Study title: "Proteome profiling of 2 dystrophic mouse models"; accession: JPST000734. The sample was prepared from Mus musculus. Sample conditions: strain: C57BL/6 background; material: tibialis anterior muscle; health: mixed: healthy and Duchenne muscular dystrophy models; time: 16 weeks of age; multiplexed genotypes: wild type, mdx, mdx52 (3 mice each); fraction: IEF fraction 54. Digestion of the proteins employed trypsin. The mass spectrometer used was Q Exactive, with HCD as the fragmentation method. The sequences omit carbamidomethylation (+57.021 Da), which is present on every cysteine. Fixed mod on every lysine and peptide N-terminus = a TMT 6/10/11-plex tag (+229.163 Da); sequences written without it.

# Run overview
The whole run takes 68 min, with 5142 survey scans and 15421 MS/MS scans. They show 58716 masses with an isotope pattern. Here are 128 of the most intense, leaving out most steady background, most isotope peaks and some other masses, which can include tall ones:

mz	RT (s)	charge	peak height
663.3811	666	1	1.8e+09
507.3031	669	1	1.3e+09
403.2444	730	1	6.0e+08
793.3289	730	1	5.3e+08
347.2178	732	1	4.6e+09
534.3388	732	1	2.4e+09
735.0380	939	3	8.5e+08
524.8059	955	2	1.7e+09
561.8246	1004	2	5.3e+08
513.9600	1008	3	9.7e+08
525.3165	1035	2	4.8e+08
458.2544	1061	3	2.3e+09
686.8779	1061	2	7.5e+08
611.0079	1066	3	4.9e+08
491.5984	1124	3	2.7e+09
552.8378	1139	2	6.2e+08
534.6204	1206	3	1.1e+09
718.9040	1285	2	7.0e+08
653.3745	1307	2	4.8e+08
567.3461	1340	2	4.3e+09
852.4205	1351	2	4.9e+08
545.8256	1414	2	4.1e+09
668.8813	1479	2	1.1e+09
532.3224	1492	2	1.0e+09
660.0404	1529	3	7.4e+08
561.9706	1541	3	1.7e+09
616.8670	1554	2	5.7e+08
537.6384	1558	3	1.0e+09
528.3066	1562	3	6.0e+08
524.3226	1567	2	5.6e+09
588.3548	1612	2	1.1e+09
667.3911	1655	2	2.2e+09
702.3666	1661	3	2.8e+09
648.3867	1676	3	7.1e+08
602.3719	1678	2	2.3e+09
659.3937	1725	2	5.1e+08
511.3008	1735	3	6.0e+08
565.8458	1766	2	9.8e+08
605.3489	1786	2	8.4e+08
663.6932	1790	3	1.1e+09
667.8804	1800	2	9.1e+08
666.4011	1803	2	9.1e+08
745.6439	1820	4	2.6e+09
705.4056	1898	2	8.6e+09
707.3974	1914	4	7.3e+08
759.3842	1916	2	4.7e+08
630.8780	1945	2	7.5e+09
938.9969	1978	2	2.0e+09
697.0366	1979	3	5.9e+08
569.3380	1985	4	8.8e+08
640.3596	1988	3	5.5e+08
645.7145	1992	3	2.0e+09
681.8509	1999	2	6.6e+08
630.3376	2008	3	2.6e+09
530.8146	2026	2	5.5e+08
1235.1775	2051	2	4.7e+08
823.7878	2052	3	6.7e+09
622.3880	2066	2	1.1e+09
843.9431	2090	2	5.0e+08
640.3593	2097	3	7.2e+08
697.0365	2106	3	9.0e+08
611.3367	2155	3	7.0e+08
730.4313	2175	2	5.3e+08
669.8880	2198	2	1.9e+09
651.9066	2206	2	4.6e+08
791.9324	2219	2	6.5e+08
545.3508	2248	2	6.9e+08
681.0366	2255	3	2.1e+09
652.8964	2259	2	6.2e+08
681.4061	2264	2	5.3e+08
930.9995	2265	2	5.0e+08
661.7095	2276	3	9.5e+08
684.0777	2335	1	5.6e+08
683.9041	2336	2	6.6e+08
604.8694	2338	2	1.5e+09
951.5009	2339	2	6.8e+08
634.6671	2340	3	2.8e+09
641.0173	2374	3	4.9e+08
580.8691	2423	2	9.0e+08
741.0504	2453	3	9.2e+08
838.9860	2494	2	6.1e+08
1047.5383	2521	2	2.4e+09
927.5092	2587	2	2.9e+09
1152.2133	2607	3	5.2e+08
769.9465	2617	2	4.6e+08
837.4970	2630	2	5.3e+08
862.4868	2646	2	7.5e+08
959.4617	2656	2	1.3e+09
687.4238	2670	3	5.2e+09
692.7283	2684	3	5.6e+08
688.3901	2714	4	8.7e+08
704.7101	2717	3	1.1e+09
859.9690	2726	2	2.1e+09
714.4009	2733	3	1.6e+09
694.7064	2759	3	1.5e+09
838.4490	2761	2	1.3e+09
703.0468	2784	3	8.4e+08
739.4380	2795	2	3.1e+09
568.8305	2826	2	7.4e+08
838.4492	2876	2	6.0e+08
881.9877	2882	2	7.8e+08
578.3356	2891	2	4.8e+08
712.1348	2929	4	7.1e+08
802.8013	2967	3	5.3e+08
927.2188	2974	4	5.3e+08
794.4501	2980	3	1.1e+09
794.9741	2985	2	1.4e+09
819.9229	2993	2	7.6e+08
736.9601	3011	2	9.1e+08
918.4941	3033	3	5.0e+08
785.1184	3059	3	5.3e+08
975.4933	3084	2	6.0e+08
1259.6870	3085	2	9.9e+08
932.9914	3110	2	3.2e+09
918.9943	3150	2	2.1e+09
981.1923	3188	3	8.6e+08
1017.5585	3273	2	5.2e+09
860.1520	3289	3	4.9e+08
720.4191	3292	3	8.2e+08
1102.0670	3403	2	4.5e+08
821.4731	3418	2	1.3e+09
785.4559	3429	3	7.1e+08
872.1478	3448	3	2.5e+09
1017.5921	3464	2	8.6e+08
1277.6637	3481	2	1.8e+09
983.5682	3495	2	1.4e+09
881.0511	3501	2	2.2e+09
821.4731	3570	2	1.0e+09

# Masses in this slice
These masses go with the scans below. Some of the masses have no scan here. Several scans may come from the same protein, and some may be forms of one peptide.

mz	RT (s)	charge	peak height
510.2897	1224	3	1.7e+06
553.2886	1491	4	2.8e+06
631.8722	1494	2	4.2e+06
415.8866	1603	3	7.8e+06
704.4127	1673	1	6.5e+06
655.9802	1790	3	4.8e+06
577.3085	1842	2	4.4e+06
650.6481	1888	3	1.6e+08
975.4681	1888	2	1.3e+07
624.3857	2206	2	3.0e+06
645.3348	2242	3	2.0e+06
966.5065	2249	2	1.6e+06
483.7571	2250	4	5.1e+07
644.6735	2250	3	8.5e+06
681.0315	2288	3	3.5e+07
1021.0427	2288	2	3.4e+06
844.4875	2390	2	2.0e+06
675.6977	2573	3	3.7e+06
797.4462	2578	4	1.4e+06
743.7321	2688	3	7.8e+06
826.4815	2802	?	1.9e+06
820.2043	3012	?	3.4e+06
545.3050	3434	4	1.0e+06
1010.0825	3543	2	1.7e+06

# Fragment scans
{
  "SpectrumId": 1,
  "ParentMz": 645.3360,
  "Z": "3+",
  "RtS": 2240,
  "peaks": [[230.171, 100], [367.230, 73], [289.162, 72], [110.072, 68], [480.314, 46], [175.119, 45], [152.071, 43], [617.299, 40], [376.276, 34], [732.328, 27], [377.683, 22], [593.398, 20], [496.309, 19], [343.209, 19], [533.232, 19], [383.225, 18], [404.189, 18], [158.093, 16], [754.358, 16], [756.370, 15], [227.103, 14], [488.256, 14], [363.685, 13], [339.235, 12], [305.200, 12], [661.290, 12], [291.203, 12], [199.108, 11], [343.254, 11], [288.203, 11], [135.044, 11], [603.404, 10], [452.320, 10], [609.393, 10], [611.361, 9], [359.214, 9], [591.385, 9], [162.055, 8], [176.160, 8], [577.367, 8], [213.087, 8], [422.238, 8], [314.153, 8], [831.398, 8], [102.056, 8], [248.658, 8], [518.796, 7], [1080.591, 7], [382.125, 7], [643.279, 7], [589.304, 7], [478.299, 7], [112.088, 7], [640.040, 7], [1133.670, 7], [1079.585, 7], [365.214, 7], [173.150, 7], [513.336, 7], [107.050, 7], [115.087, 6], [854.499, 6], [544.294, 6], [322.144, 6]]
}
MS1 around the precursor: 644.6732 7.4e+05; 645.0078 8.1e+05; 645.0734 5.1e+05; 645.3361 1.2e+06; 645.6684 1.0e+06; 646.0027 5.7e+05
Proposed peptides:
* EEEHVPELESIVHR via the M+2 peak (0.90)
Fragment assignments:
- y1, 175.12
- y5, 611.36
- y9, 1079.59
- b1, 359.21
- b2, 488.26
- b3, 617.30
- b4, 754.36
- b4^2, 377.68
- y1-NH3, 158.09
- a3, 589.30
- immonium E, 102.06
- immonium H, 110.07
- immonium R-NH3, 112.09
- intact tag, 230.17
- y9+i, 1080.59

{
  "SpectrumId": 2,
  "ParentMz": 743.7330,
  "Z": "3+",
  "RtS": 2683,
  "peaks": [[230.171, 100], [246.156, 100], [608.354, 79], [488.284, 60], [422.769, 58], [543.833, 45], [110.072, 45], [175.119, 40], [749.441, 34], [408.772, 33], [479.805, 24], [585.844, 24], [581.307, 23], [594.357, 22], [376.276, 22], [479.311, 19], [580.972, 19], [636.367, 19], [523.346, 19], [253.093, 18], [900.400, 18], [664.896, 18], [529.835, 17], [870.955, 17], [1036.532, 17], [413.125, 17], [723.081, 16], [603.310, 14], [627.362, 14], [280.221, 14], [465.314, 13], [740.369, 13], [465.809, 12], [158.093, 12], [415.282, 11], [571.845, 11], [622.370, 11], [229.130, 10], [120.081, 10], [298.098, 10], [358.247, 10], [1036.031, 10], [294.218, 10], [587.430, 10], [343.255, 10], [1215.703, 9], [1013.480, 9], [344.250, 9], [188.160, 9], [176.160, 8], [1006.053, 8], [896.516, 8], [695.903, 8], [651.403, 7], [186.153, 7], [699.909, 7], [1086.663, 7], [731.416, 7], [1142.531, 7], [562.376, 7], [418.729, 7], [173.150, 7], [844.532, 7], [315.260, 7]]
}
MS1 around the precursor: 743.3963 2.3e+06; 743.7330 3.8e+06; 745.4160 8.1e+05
Proposed peptides:
* KQELEEICHDLEAR via the M+1 peak (0.90)
Fragment assignments:
- y1, 175.12
- y2, 246.16
- y4, 488.28
- y5, 603.31
- y6, 740.37
- y7, 900.40
- y8, 1013.48
- y9, 1142.53
- b1, 587.43
- b1^2, 294.22
- b2^2, 358.25
- b3, 844.53
- b3^2, 422.77
- b4^2, 479.31
- b5, 1086.66
- b5^2, 543.83
- b6, 1215.70
- b6^2, 608.35
- b7^2, 664.90
- b10^2, 870.96
- y1-NH3, 158.09
- y2-NH3, 229.13
- int HD, 253.09
- int CH, 298.10
- int CHD, 413.13
- immonium H, 110.07
- intact tag, 230.17

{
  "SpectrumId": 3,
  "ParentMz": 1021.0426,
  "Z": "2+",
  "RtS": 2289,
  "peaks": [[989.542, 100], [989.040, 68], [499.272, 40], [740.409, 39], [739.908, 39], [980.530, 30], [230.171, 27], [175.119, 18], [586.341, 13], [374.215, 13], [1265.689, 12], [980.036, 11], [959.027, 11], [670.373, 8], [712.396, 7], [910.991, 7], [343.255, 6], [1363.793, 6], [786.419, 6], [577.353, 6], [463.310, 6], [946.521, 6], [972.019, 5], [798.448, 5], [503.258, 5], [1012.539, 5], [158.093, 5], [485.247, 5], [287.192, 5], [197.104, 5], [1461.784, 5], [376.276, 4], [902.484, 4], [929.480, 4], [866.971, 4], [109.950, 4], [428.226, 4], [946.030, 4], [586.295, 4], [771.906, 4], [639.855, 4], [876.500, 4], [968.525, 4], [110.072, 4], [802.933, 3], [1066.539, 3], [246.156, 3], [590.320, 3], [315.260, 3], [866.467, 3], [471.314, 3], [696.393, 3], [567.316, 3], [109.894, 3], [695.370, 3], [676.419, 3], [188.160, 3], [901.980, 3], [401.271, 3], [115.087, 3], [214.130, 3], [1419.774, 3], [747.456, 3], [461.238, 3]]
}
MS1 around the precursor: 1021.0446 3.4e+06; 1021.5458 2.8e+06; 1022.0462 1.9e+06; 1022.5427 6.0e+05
Proposed peptides:
* GPDGRPLQEVIM(+15.99)EQAR (0.99)
Fragment assignments:
- y1, 175.12
- y2, 246.16
- y3, 374.22
- y4, 503.26
- y13^2, 771.91
- b1, 287.19
- b3, 499.27
- b5, 712.40
- b9^2, 590.32
- b10^2, 639.86
- b11^2, 696.39
- y1-NH3, 158.09
- y4-H2O, 485.25
- y5-CH4SO, 586.30
- y7-CH4SO, 798.45
- y11-CH4SO, 1265.69
- y13-CH4SO^2, 739.91
- b5-NH3, 695.37
- precursor-CH4SO^2, 989.04
- intact tag, 230.17
- y13-CH4SO^2+i, 740.41
- precursor-CH4SO^2+i, 989.54

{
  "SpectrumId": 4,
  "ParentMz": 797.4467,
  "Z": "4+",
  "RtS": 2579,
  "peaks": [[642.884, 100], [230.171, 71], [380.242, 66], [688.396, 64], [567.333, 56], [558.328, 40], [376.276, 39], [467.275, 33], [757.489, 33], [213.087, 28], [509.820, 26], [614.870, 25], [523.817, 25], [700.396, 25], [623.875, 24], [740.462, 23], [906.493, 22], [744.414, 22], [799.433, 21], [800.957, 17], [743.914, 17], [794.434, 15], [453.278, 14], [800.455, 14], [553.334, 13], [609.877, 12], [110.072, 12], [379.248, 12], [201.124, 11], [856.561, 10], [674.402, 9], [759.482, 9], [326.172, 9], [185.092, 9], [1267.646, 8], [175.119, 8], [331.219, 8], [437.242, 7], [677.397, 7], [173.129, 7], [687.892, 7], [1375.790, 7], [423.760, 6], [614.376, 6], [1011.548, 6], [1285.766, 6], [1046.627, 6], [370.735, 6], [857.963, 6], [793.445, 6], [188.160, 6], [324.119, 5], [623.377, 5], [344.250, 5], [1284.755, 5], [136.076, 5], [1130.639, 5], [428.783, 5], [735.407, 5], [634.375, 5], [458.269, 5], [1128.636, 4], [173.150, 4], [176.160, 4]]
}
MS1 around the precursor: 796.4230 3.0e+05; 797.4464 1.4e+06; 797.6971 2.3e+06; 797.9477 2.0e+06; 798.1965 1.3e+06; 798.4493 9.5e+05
Proposed peptides:
* GKDSSISLEPDLSN(+0.98)GGSNIVPQRK (0.99)
Fragment assignments:
- y1, 376.28
- y4, 757.49
- y4^2, 379.25
- y5, 856.56
- y5^2, 428.78
- y9^2, 614.38
- y10, 1284.76
- y10^2, 642.88
- y11^2, 700.40
- y12^2, 743.91
- y13^2, 800.46
- y14^2, 857.96
- y15^2, 906.49
- b3, 759.48
- b3^2, 380.24
- b4^2, 423.76
- b5^2, 467.28
- b6, 1046.63
- b6^2, 523.82
- b7^2, 567.33
- b8^2, 623.88
- b9, 1375.79
- b9^2, 688.40
- b11^2, 794.43
- y4-NH3, 740.46
- y4-NH3^2, 370.74
- y10-NH3^2, 634.38
- y12-NH3^2, 735.41
- b5-H2O^2, 458.27
- b7-H2O^2, 558.33
- b8-H2O^2, 614.87
- int SI-CO, 173.13
- int PD-CO, 185.09
- int SI, 201.12
- int PD, 213.09
- int PDL, 326.17
- intact tag, 230.17
- y12^2+i, 744.41
- y13^2+i, 800.96
- y10+i, 1285.77

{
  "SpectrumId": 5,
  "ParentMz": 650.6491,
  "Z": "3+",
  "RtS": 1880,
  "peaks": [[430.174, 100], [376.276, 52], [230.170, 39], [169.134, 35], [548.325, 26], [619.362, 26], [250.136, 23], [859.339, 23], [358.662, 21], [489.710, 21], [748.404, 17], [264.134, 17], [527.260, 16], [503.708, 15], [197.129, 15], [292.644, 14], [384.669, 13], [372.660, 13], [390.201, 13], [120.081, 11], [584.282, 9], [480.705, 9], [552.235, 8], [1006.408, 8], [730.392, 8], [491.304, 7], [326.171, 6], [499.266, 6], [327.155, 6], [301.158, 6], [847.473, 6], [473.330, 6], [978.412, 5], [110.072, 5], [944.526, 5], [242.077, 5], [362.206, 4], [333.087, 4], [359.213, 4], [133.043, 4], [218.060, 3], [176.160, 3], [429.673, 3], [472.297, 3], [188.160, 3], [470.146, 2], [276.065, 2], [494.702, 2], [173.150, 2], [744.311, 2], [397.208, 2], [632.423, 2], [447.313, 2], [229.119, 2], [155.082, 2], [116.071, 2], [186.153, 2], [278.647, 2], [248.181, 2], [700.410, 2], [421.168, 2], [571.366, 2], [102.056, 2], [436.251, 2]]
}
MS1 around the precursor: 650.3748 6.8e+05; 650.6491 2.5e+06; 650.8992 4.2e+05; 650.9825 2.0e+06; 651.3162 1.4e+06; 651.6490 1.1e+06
Proposed peptides:
* CHGCDFPVEAGDK (0.99)
Fragment assignments:
- y1, 376.28
- y2, 491.30
- y3, 548.33
- y4, 619.36
- y5, 748.40
- y6, 847.47
- y7, 944.53
- b1, 390.20
- b2, 527.26
- b2^2, 264.13
- b3, 584.28
- b3^2, 292.64
- b4, 744.31
- b4^2, 372.66
- b5, 859.34
- b5^2, 430.17
- b6, 1006.41
- b6^2, 503.71
- b7^2, 552.24
- y5-H2O, 730.39
- b5-H2O^2, 421.17
- b6-H2O^2, 494.70
- a1, 362.21
- a2, 499.27
- a6, 978.41
- int PV-CO, 169.13
- int PV, 197.13
- int GC, 218.06
- int VE, 229.12
- int CD, 276.07
- int PVE, 326.17
- int GCD, 333.09
- int PVEA, 397.21
- int HGCD, 470.15
- immonium E, 102.06
- immonium H, 110.07
- immonium F, 120.08
- immonium C(cam), 133.04
- intact tag, 230.17

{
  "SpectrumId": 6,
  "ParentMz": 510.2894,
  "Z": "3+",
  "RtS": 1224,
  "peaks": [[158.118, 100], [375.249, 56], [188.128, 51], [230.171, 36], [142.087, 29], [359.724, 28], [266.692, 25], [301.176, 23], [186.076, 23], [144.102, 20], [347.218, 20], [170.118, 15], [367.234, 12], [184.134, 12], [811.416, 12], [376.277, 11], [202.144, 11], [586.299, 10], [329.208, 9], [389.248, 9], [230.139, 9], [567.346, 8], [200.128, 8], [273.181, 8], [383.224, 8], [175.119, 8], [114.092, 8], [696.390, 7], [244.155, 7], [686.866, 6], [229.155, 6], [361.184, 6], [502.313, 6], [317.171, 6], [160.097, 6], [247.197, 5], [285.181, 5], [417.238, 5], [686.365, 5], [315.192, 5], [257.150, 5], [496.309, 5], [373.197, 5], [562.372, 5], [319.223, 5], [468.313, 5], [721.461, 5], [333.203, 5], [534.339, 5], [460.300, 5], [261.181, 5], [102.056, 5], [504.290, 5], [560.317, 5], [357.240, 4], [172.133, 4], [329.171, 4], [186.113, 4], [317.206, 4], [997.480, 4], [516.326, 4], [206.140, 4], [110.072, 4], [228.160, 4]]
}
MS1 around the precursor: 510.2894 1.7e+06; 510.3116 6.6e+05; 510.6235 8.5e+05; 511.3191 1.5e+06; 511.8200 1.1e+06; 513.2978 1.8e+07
Proposed peptides:
* H(+15.99)IAEDADRK (0.70)
Fragment assignments:
- y1, 376.28
- y2^2, 266.69
- y4^2, 359.72
- y5^2, 417.24
- b1, 383.22
- b2, 496.31
- b3, 567.35
- b4, 696.39
- b5, 811.42
- b7, 997.48
- a2, 468.31
- precursor-H2O^3, 504.29
- immonium E, 102.06
- immonium H, 110.07
- intact tag, 230.17

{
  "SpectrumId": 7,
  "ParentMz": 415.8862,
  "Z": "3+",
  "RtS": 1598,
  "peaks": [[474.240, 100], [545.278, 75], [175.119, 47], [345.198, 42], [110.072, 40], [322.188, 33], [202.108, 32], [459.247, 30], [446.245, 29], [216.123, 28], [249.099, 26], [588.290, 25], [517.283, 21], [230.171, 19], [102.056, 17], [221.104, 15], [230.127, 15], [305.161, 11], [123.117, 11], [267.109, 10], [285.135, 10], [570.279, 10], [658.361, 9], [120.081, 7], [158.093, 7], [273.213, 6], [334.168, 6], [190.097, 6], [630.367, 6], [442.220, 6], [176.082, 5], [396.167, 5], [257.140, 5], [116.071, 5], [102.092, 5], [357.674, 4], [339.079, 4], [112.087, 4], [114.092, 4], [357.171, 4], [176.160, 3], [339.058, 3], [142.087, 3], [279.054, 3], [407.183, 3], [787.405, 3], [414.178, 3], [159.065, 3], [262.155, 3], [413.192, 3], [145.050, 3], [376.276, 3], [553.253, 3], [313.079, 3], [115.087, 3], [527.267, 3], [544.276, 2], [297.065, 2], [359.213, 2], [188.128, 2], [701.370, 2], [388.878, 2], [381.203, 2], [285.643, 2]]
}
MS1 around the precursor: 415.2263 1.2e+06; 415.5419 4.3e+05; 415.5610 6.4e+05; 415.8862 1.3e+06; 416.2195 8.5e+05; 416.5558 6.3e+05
Proposed peptides:
* DEAIEHFR (0.99)
Fragment assignments:
- y1, 175.12
- y2, 322.19
- y3, 459.25
- y3^2, 230.13
- y4, 588.29
- y5, 701.37
- b1, 345.20
- b2, 474.24
- b3, 545.28
- b4, 658.36
- b5, 787.41
- y1-NH3, 158.09
- y2-NH3, 305.16
- y3-NH3, 442.22
- y4-H2O, 570.28
- y4-H2O^2, 285.64
- b3-H2O, 527.27
- a2, 446.25
- a3, 517.28
- a4, 630.37
- int EH-H2O, 249.10
- int HF-CO, 257.14
- int EH, 267.11
- int HF, 285.14
- int EHF-H2O, 396.17
- int EHF, 414.18
- immonium E, 102.06
- immonium H, 110.07
- immonium R-NH3, 112.09
- immonium F, 120.08
- intact tag, 230.17

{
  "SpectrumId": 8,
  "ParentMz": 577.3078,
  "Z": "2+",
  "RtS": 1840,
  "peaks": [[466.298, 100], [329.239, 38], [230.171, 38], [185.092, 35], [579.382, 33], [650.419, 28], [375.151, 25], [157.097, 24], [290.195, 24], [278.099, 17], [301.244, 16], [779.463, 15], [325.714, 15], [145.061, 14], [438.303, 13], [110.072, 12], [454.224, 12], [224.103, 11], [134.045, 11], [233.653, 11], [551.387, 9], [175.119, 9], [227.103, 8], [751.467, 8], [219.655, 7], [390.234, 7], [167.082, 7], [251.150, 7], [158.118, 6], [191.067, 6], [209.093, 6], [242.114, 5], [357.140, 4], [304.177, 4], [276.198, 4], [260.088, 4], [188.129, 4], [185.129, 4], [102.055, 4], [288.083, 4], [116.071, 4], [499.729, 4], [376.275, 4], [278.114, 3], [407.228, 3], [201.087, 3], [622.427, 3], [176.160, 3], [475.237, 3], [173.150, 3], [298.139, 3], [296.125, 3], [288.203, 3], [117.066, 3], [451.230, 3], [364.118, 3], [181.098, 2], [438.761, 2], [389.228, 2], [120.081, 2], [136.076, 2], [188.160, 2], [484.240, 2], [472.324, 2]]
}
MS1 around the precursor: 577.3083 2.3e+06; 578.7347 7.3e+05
Proposed peptides:
* VHLAEPSGD (0.99)
Fragment assignments:
- y1, 134.05
- y2, 191.07
- y3, 278.10
- y4, 375.15
- b1, 329.24
- b2, 466.30
- b3, 579.38
- b4, 650.42
- b4^2, 325.71
- b5, 779.46
- b5^2, 390.23
- b6^2, 438.76
- y3-H2O, 260.09
- y4-H2O, 357.14
- a1, 301.24
- a2, 438.30
- a3, 551.39
- a4, 622.43
- a5, 751.47
- int SG-CO, 117.07
- int SG, 145.06
- int PS-CO, 157.10
- int PS-H2O, 167.08
- int PS, 185.09
- int LA, 185.13
- int AE, 201.09
- int EP-H2O, 209.09
- int PSG-H2O, 224.10
- int EP, 227.10
- int PSG, 242.11
- int HL, 251.15
- int AEP, 298.14
- int HLAE, 451.23
- immonium E, 102.06
- immonium H, 110.07
- intact tag, 230.17

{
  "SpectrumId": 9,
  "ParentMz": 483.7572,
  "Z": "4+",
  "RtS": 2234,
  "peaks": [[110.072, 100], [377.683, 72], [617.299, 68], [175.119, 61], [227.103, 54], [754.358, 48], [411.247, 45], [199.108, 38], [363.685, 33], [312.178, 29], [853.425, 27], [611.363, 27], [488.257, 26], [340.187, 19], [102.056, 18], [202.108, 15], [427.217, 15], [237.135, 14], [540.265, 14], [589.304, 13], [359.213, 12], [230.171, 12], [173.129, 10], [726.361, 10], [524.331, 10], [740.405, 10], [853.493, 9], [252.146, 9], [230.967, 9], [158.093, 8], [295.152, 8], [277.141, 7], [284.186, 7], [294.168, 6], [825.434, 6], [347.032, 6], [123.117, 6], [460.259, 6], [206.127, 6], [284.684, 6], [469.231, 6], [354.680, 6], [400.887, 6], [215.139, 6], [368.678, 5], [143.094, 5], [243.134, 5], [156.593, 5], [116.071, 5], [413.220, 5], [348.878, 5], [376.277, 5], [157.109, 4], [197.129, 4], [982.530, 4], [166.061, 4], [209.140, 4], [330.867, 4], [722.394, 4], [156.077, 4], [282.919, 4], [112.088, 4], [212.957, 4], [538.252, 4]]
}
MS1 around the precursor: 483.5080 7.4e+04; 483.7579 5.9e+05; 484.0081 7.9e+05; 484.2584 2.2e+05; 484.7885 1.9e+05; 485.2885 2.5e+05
Proposed peptides:
* EEEHVPELESIVHR (0.99)
Fragment assignments:
- y1, 175.12
- y2, 312.18
- y2^2, 156.59
- y3, 411.25
- y3^2, 206.13
- y4, 524.33
- y5, 611.36
- y6, 740.41
- y7, 853.49
- y8, 982.53
- b1, 359.21
- b2, 488.26
- b3, 617.30
- b4, 754.36
- b4^2, 377.68
- b5, 853.43
- b5^2, 427.22
- b7^2, 540.27
- y1-H2O, 157.11
- y1-NH3, 158.09
- y2-H2O, 294.17
- y2-NH3, 295.15
- y6-H2O, 722.39
- b4-H2O^2, 368.68
- a2, 460.26
- a3, 589.30
- a4, 726.36
- a5, 825.43
- int VP, 197.13
- int PE-CO, 199.11
- int HV-CO, 209.14
- int EL-CO, 215.14
- int PE, 227.10
- int HV, 237.14
- int EL, 243.13
- int PEL, 340.19
- int PELE, 469.23
- immonium E, 102.06
- immonium H, 110.07
- immonium R-NH3, 112.09
- intact tag, 230.17

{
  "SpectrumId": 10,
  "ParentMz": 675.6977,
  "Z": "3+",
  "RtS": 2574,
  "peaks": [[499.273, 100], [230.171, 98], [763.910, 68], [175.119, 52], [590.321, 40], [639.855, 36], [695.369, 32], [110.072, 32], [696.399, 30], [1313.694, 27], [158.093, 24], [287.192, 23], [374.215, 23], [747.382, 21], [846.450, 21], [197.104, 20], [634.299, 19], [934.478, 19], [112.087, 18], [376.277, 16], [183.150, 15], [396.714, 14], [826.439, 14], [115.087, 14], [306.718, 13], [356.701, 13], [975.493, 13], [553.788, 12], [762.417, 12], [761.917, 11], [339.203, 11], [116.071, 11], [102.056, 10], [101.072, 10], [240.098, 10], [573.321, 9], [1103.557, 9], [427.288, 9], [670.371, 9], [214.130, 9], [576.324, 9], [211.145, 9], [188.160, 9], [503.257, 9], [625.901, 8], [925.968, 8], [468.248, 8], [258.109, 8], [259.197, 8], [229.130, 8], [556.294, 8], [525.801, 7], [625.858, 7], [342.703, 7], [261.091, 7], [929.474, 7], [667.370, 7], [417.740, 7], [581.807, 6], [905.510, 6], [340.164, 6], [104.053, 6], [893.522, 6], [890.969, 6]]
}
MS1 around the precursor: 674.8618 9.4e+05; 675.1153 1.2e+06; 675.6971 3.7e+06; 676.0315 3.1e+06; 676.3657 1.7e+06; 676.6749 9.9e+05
Relative to scan 3, this peptide measures about 16.00 Da lighter. Shared peaks include scan 3's b1, b3, b9^2, b10^2, b11^2, y1, y3 and y4. Moved by the same mass, divided by the ion's charge: scan 3's y13^2 to 763.91.
Proposed peptides:
* GPDGRPLQEVIMEQAR (0.99)
Fragment assignments:
- y1, 175.12
- y3, 374.22
- y4, 503.26
- y5, 634.30
- y6, 747.38
- y7, 846.45
- y8, 975.49
- y9, 1103.56
- y11, 1313.69
- y13^2, 763.91
- b1, 287.19
- b3, 499.27
- b4, 556.29
- b5^2, 356.70
- b8^2, 525.80
- b9^2, 590.32
- b10^2, 639.86
- b11^2, 696.40
- b12^2, 761.92
- b13^2, 826.44
- y1-NH3, 158.09
- y2-NH3, 229.13
- b5-NH3, 695.37
- b6-NH3^2, 396.71
- b7-NH3, 905.51
- b9-NH3^2, 581.81
- a1, 259.20
- int PL-CO, 183.15
- int PL, 211.15
- int GR, 214.13
- int QE-H2O, 240.10
- int QE, 258.11
- int ME, 261.09
- int PLQ, 339.20
- int PLQE, 468.25
- immonium Q, 101.07
- immonium E, 102.06
- immonium M, 104.05
- immonium R-NH3, 112.09
- intact tag, 230.17
- b12^2+i, 762.42

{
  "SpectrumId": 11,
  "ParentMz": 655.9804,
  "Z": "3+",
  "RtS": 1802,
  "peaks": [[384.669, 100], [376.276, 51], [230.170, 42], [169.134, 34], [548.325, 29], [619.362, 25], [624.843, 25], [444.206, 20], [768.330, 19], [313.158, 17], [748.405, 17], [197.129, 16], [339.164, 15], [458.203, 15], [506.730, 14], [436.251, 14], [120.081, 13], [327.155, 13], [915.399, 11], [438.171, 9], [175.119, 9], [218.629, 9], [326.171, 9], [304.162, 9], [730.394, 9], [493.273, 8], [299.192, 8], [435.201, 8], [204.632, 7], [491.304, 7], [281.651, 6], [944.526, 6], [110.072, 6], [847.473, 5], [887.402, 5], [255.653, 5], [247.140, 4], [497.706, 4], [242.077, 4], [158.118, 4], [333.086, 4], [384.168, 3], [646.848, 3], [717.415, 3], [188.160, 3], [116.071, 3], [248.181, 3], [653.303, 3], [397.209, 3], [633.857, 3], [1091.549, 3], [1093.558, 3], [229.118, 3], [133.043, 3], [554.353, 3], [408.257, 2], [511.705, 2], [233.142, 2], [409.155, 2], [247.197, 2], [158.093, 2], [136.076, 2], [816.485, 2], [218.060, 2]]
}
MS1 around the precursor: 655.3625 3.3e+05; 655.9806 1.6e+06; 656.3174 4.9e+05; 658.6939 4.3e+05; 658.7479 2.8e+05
Against scan 5, the neutral mass is about 15.99 Da heavier. Recurring here: that scan's y1, y2, y3, y4, y5, y6 and y7. Moved by the same mass, divided by the ion's charge: that scan's b5^2 to 438.17, b6^2 to 511.71.
Proposed peptides:
* CH(+15.99)GCDFPVEAGDK (0.70)
Fragment assignments:
- y1, 376.28
- y2, 491.30
- y3, 548.33
- y4, 619.36
- y5, 748.41
- y6, 847.47
- y7, 944.53
- b5^2, 438.17
- b6^2, 511.71
- y5-H2O, 730.39
- int PVE, 326.17
- int GCD, 333.09
- int PVEA, 397.21
- immonium H, 110.07
- immonium F, 120.08
- immonium C(cam), 133.04
- intact tag, 230.17

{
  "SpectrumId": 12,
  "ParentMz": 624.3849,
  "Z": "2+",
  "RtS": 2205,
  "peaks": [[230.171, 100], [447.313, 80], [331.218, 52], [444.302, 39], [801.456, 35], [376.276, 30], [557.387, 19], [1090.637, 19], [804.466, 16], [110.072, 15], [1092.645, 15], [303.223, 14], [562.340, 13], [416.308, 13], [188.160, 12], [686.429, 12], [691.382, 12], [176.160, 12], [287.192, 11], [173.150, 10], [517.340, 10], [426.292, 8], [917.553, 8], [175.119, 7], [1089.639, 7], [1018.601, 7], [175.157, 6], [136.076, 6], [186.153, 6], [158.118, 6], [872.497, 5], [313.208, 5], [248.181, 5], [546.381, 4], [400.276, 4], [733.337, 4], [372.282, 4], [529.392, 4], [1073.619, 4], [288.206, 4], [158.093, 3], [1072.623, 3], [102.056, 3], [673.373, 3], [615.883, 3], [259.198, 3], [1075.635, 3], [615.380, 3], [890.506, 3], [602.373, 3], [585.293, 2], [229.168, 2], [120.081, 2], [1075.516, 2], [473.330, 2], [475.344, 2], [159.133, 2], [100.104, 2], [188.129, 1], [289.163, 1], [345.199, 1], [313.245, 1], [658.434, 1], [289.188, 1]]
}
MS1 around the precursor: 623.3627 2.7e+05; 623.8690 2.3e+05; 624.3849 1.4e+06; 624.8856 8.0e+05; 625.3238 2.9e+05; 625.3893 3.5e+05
Proposed peptides:
* TIIEDAK (0.99)
Fragment assignments:
- y1, 376.28
- y2, 447.31
- y3, 562.34
- y4, 691.38
- y5, 804.47
- y6, 917.55
- b1, 331.22
- b2, 444.30
- b3, 557.39
- b4, 686.43
- b5, 801.46
- b6, 872.50
- y4-H2O, 673.37
- b2-H2O, 426.29
- a1, 303.22
- a2, 416.31
- a3, 529.39
- a4, 658.43
- precursor-H2O^2, 615.38
- immonium E, 102.06
- intact tag, 230.17
- precursor-H2O^2+i, 615.88

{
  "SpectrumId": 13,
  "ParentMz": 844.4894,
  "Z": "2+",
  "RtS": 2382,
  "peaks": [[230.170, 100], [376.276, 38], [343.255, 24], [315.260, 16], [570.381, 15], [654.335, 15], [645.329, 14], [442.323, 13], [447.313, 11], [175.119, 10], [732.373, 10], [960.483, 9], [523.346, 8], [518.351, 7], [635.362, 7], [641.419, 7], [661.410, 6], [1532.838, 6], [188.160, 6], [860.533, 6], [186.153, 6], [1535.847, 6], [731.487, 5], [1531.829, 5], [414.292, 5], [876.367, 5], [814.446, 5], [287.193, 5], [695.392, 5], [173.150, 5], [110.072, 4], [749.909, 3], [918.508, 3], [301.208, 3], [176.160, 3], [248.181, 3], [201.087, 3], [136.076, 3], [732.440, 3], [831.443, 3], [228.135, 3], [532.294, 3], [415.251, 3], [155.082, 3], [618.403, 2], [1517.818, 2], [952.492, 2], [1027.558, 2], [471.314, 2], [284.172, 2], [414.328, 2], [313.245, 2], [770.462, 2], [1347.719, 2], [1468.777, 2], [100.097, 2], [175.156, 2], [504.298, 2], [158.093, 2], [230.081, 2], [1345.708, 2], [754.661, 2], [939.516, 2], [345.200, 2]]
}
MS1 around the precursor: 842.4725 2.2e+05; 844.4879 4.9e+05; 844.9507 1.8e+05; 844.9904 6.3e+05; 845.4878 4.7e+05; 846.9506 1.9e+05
Proposed peptides:
* IVQAEGEAE(+14.02)AAK (0.90)
Fragment assignments:
- y1, 376.28
- y2, 447.31
- y3, 518.35
- y4, 661.41
- y5, 732.44
- y7, 918.51
- y11, 1345.71
- b1, 343.26
- b2, 442.32
- b3, 570.38
- b4, 641.42
- b5, 770.46
- b8, 1027.56
- a1, 315.26
- a2, 414.33
- intact tag, 230.17

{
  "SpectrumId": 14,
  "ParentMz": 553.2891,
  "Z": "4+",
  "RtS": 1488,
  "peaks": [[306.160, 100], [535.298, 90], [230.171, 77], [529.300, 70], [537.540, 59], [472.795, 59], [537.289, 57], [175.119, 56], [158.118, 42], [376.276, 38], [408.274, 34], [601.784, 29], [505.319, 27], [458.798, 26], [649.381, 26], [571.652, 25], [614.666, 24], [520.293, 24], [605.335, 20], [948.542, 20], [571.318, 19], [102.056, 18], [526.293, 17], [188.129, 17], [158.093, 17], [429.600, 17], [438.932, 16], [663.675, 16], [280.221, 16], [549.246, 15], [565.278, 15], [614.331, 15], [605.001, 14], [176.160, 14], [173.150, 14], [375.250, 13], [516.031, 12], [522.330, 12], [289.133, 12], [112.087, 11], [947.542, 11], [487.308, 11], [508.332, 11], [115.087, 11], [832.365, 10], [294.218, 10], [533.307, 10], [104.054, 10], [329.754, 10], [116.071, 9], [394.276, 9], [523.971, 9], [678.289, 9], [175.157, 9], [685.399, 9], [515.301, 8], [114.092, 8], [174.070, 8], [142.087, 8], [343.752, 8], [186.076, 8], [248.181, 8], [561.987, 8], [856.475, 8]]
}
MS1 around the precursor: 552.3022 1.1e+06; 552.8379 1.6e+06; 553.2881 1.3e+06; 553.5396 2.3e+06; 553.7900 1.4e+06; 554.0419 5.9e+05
Proposed peptides:
* KVEEVRDAM(+15.99)ENEMR (0.99)
Fragment assignments:
- y1, 175.12
- y2, 306.16
- y4, 549.25
- y5, 678.29
- b1^2, 294.22
- b2^2, 343.75
- b3^2, 408.27
- b4^2, 472.80
- b5^2, 522.33
- b7^3, 438.93
- y1-NH3, 158.09
- y2-NH3, 289.13
- y7-CH4SO, 832.37
- b7-NH3^2, 649.38
- precursor-CH4SO^4, 537.29
- immonium E, 102.06
- immonium M, 104.05
- immonium R-NH3, 112.09
- intact tag, 230.17
- precursor-CH4SO^4+i, 537.54

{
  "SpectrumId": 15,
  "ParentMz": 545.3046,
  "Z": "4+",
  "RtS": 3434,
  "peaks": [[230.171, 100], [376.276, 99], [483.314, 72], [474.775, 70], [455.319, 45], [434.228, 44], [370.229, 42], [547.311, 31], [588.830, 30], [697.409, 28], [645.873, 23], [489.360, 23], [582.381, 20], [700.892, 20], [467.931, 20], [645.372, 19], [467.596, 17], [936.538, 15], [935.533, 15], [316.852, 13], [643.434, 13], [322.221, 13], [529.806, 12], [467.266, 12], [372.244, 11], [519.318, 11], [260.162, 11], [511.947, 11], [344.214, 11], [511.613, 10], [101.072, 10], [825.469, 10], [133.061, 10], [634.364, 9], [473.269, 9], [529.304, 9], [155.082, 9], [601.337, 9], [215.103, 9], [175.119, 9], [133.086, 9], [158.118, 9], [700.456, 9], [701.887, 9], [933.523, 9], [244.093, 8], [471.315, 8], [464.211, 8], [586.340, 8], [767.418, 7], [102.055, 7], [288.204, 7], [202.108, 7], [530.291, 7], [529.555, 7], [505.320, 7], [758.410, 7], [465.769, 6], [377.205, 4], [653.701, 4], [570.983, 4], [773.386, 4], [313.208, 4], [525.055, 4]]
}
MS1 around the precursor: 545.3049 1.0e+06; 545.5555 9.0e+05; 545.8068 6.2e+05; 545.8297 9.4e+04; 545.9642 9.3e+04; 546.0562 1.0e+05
Proposed peptides:
* M(+15.99)GLVDQLVEPLGPGIK, carrying a calcium ion in place of two protons (+37.947 Da) at an undetermined site (0.90)
Fragment assignments:
- y1, 376.28
- y2, 489.36
- y4, 643.43
- y4^2, 322.22
- y5, 700.46
- y9^2, 588.83
- y10^2, 645.37
- b1, 377.21
- b2, 434.23
- b3, 547.31
- y8-H2O^2, 530.29
- y11-NH3^2, 700.89
- b2-CH4SO, 370.23
- b3-CH4SO, 483.31
- b3-H2O, 529.30
- b4-CH4SO, 582.38
- b5-CH4SO, 697.41
- b6-CH4SO, 825.47
- a3, 519.32
- immonium Q, 101.07
- intact tag, 230.17
- y10^2+i, 645.87

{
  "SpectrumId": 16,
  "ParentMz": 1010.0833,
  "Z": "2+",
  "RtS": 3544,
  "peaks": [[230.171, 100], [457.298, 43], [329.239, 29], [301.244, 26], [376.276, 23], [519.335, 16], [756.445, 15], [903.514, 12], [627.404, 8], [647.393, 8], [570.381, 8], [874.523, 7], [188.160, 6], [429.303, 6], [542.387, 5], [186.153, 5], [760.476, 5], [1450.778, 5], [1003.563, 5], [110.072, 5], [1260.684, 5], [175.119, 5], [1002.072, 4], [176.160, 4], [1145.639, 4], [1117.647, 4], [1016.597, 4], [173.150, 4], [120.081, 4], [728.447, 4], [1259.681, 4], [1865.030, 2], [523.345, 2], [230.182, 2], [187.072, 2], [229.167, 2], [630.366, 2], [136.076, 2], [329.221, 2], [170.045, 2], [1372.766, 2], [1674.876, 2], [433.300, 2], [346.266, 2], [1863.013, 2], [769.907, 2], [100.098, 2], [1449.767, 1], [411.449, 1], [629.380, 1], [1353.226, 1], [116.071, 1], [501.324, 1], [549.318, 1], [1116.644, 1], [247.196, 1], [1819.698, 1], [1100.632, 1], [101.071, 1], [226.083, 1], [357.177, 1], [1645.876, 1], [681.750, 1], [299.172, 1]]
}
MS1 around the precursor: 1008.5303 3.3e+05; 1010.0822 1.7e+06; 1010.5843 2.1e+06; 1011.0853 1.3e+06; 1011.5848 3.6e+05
Proposed peptides:
* VQLGEFLENLQE(+14.02)K (0.90)
Fragment assignments:
- y1, 376.28
- y2, 519.34
- y3, 647.39
- y4, 760.48
- y5, 874.52
- y6, 1003.56
- y7, 1116.64
- y10, 1449.77
- b1, 329.24
- b2, 457.30
- b3, 570.38
- b4, 627.40
- b5, 756.45
- b6, 903.51
- b7, 1016.60
- b8, 1145.64
- b9, 1259.68
- b10, 1372.77
- y2-H2O, 501.32
- y3-H2O, 629.38
- y3-NH3, 630.37
- a1, 301.24
- a2, 429.30
- a3, 542.39
- a5, 728.45
- a8, 1117.65
- int GE, 187.07
- int QLG, 299.17
- int LEN, 357.18
- immonium Q, 101.07
- immonium F, 120.08
- intact tag, 230.17
- b9+i, 1260.68

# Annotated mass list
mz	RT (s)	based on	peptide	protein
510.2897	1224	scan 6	H(+15.99)IAEDADRK (uncertain)	Tpm1, if the peptide is right
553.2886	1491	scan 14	KVEEVRDAM(+15.99)ENEMR	Immt
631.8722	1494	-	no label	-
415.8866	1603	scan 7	DEAIEHFR	Ndufaf1
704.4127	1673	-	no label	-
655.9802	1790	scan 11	CH(+15.99)GCDFPVEAGDK (uncertain)	Ldb3, if the peptide is right
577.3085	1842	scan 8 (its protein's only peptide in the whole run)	VHLAEPSGD	Phpt1 (rests on one peptide)
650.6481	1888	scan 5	CHGCDFPVEAGDK	Ldb3
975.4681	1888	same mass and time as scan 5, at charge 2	CHGCDFPVEAGDK	Ldb3
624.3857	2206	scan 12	TIIEDAK	Immt
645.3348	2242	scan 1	EEEHVPELESIVHR via the M+2 peak	a variant or close relative of Cmya5
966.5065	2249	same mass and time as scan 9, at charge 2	EEEHVPELESIVHR	a variant or close relative of Cmya5
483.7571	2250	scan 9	EEEHVPELESIVHR	a variant or close relative of Cmya5
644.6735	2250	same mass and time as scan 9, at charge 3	EEEHVPELESIVHR	a variant or close relative of Cmya5
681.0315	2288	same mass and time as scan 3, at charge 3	GPDGRPLQEVIM(+15.99)EQAR	Ndufaf1
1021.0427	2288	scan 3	GPDGRPLQEVIM(+15.99)EQAR	Ndufaf1
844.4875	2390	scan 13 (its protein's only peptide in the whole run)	IVQAEGEAE(+14.02)AAK	Phb2 (rests on one peptide)
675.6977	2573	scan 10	GPDGRPLQEVIMEQAR	Ndufaf1
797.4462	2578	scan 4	GKDSSISLEPDLSN(+0.98)GGSNIVPQRK	Cmya5
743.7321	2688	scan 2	KQELEEICHDLEAR via the M+1 peak	Myh9
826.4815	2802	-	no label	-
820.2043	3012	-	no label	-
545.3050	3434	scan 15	M(+15.99)GLVDQLVEPLGPGIK with a calcium ion in place of two protons (+37.947 Da) (unlocalised)	Hadha
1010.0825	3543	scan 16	VQLGEFLENLQE(+14.02)K	Cmya5

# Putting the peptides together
- Scans 1, 4, 9 and 16: 3 peptides of Cardiomyopathy-associated protein 5 (Cmya5, Q70KF4) or of its close relatives.
- Scans 3, 7 and 10: 2 peptides of Complex I intermediate-associated protein 30, mitochondrial (Ndufaf1, Q9CWX2). These scans cover residues 89-96 and 108-123 of its 328 residues.
- Scans 12 and 14: 2 peptides of MICOS complex subunit Mic60 (Immt, Q8CAQ8). These scans cover residues 306-312 and 466-479 of its 757 residues.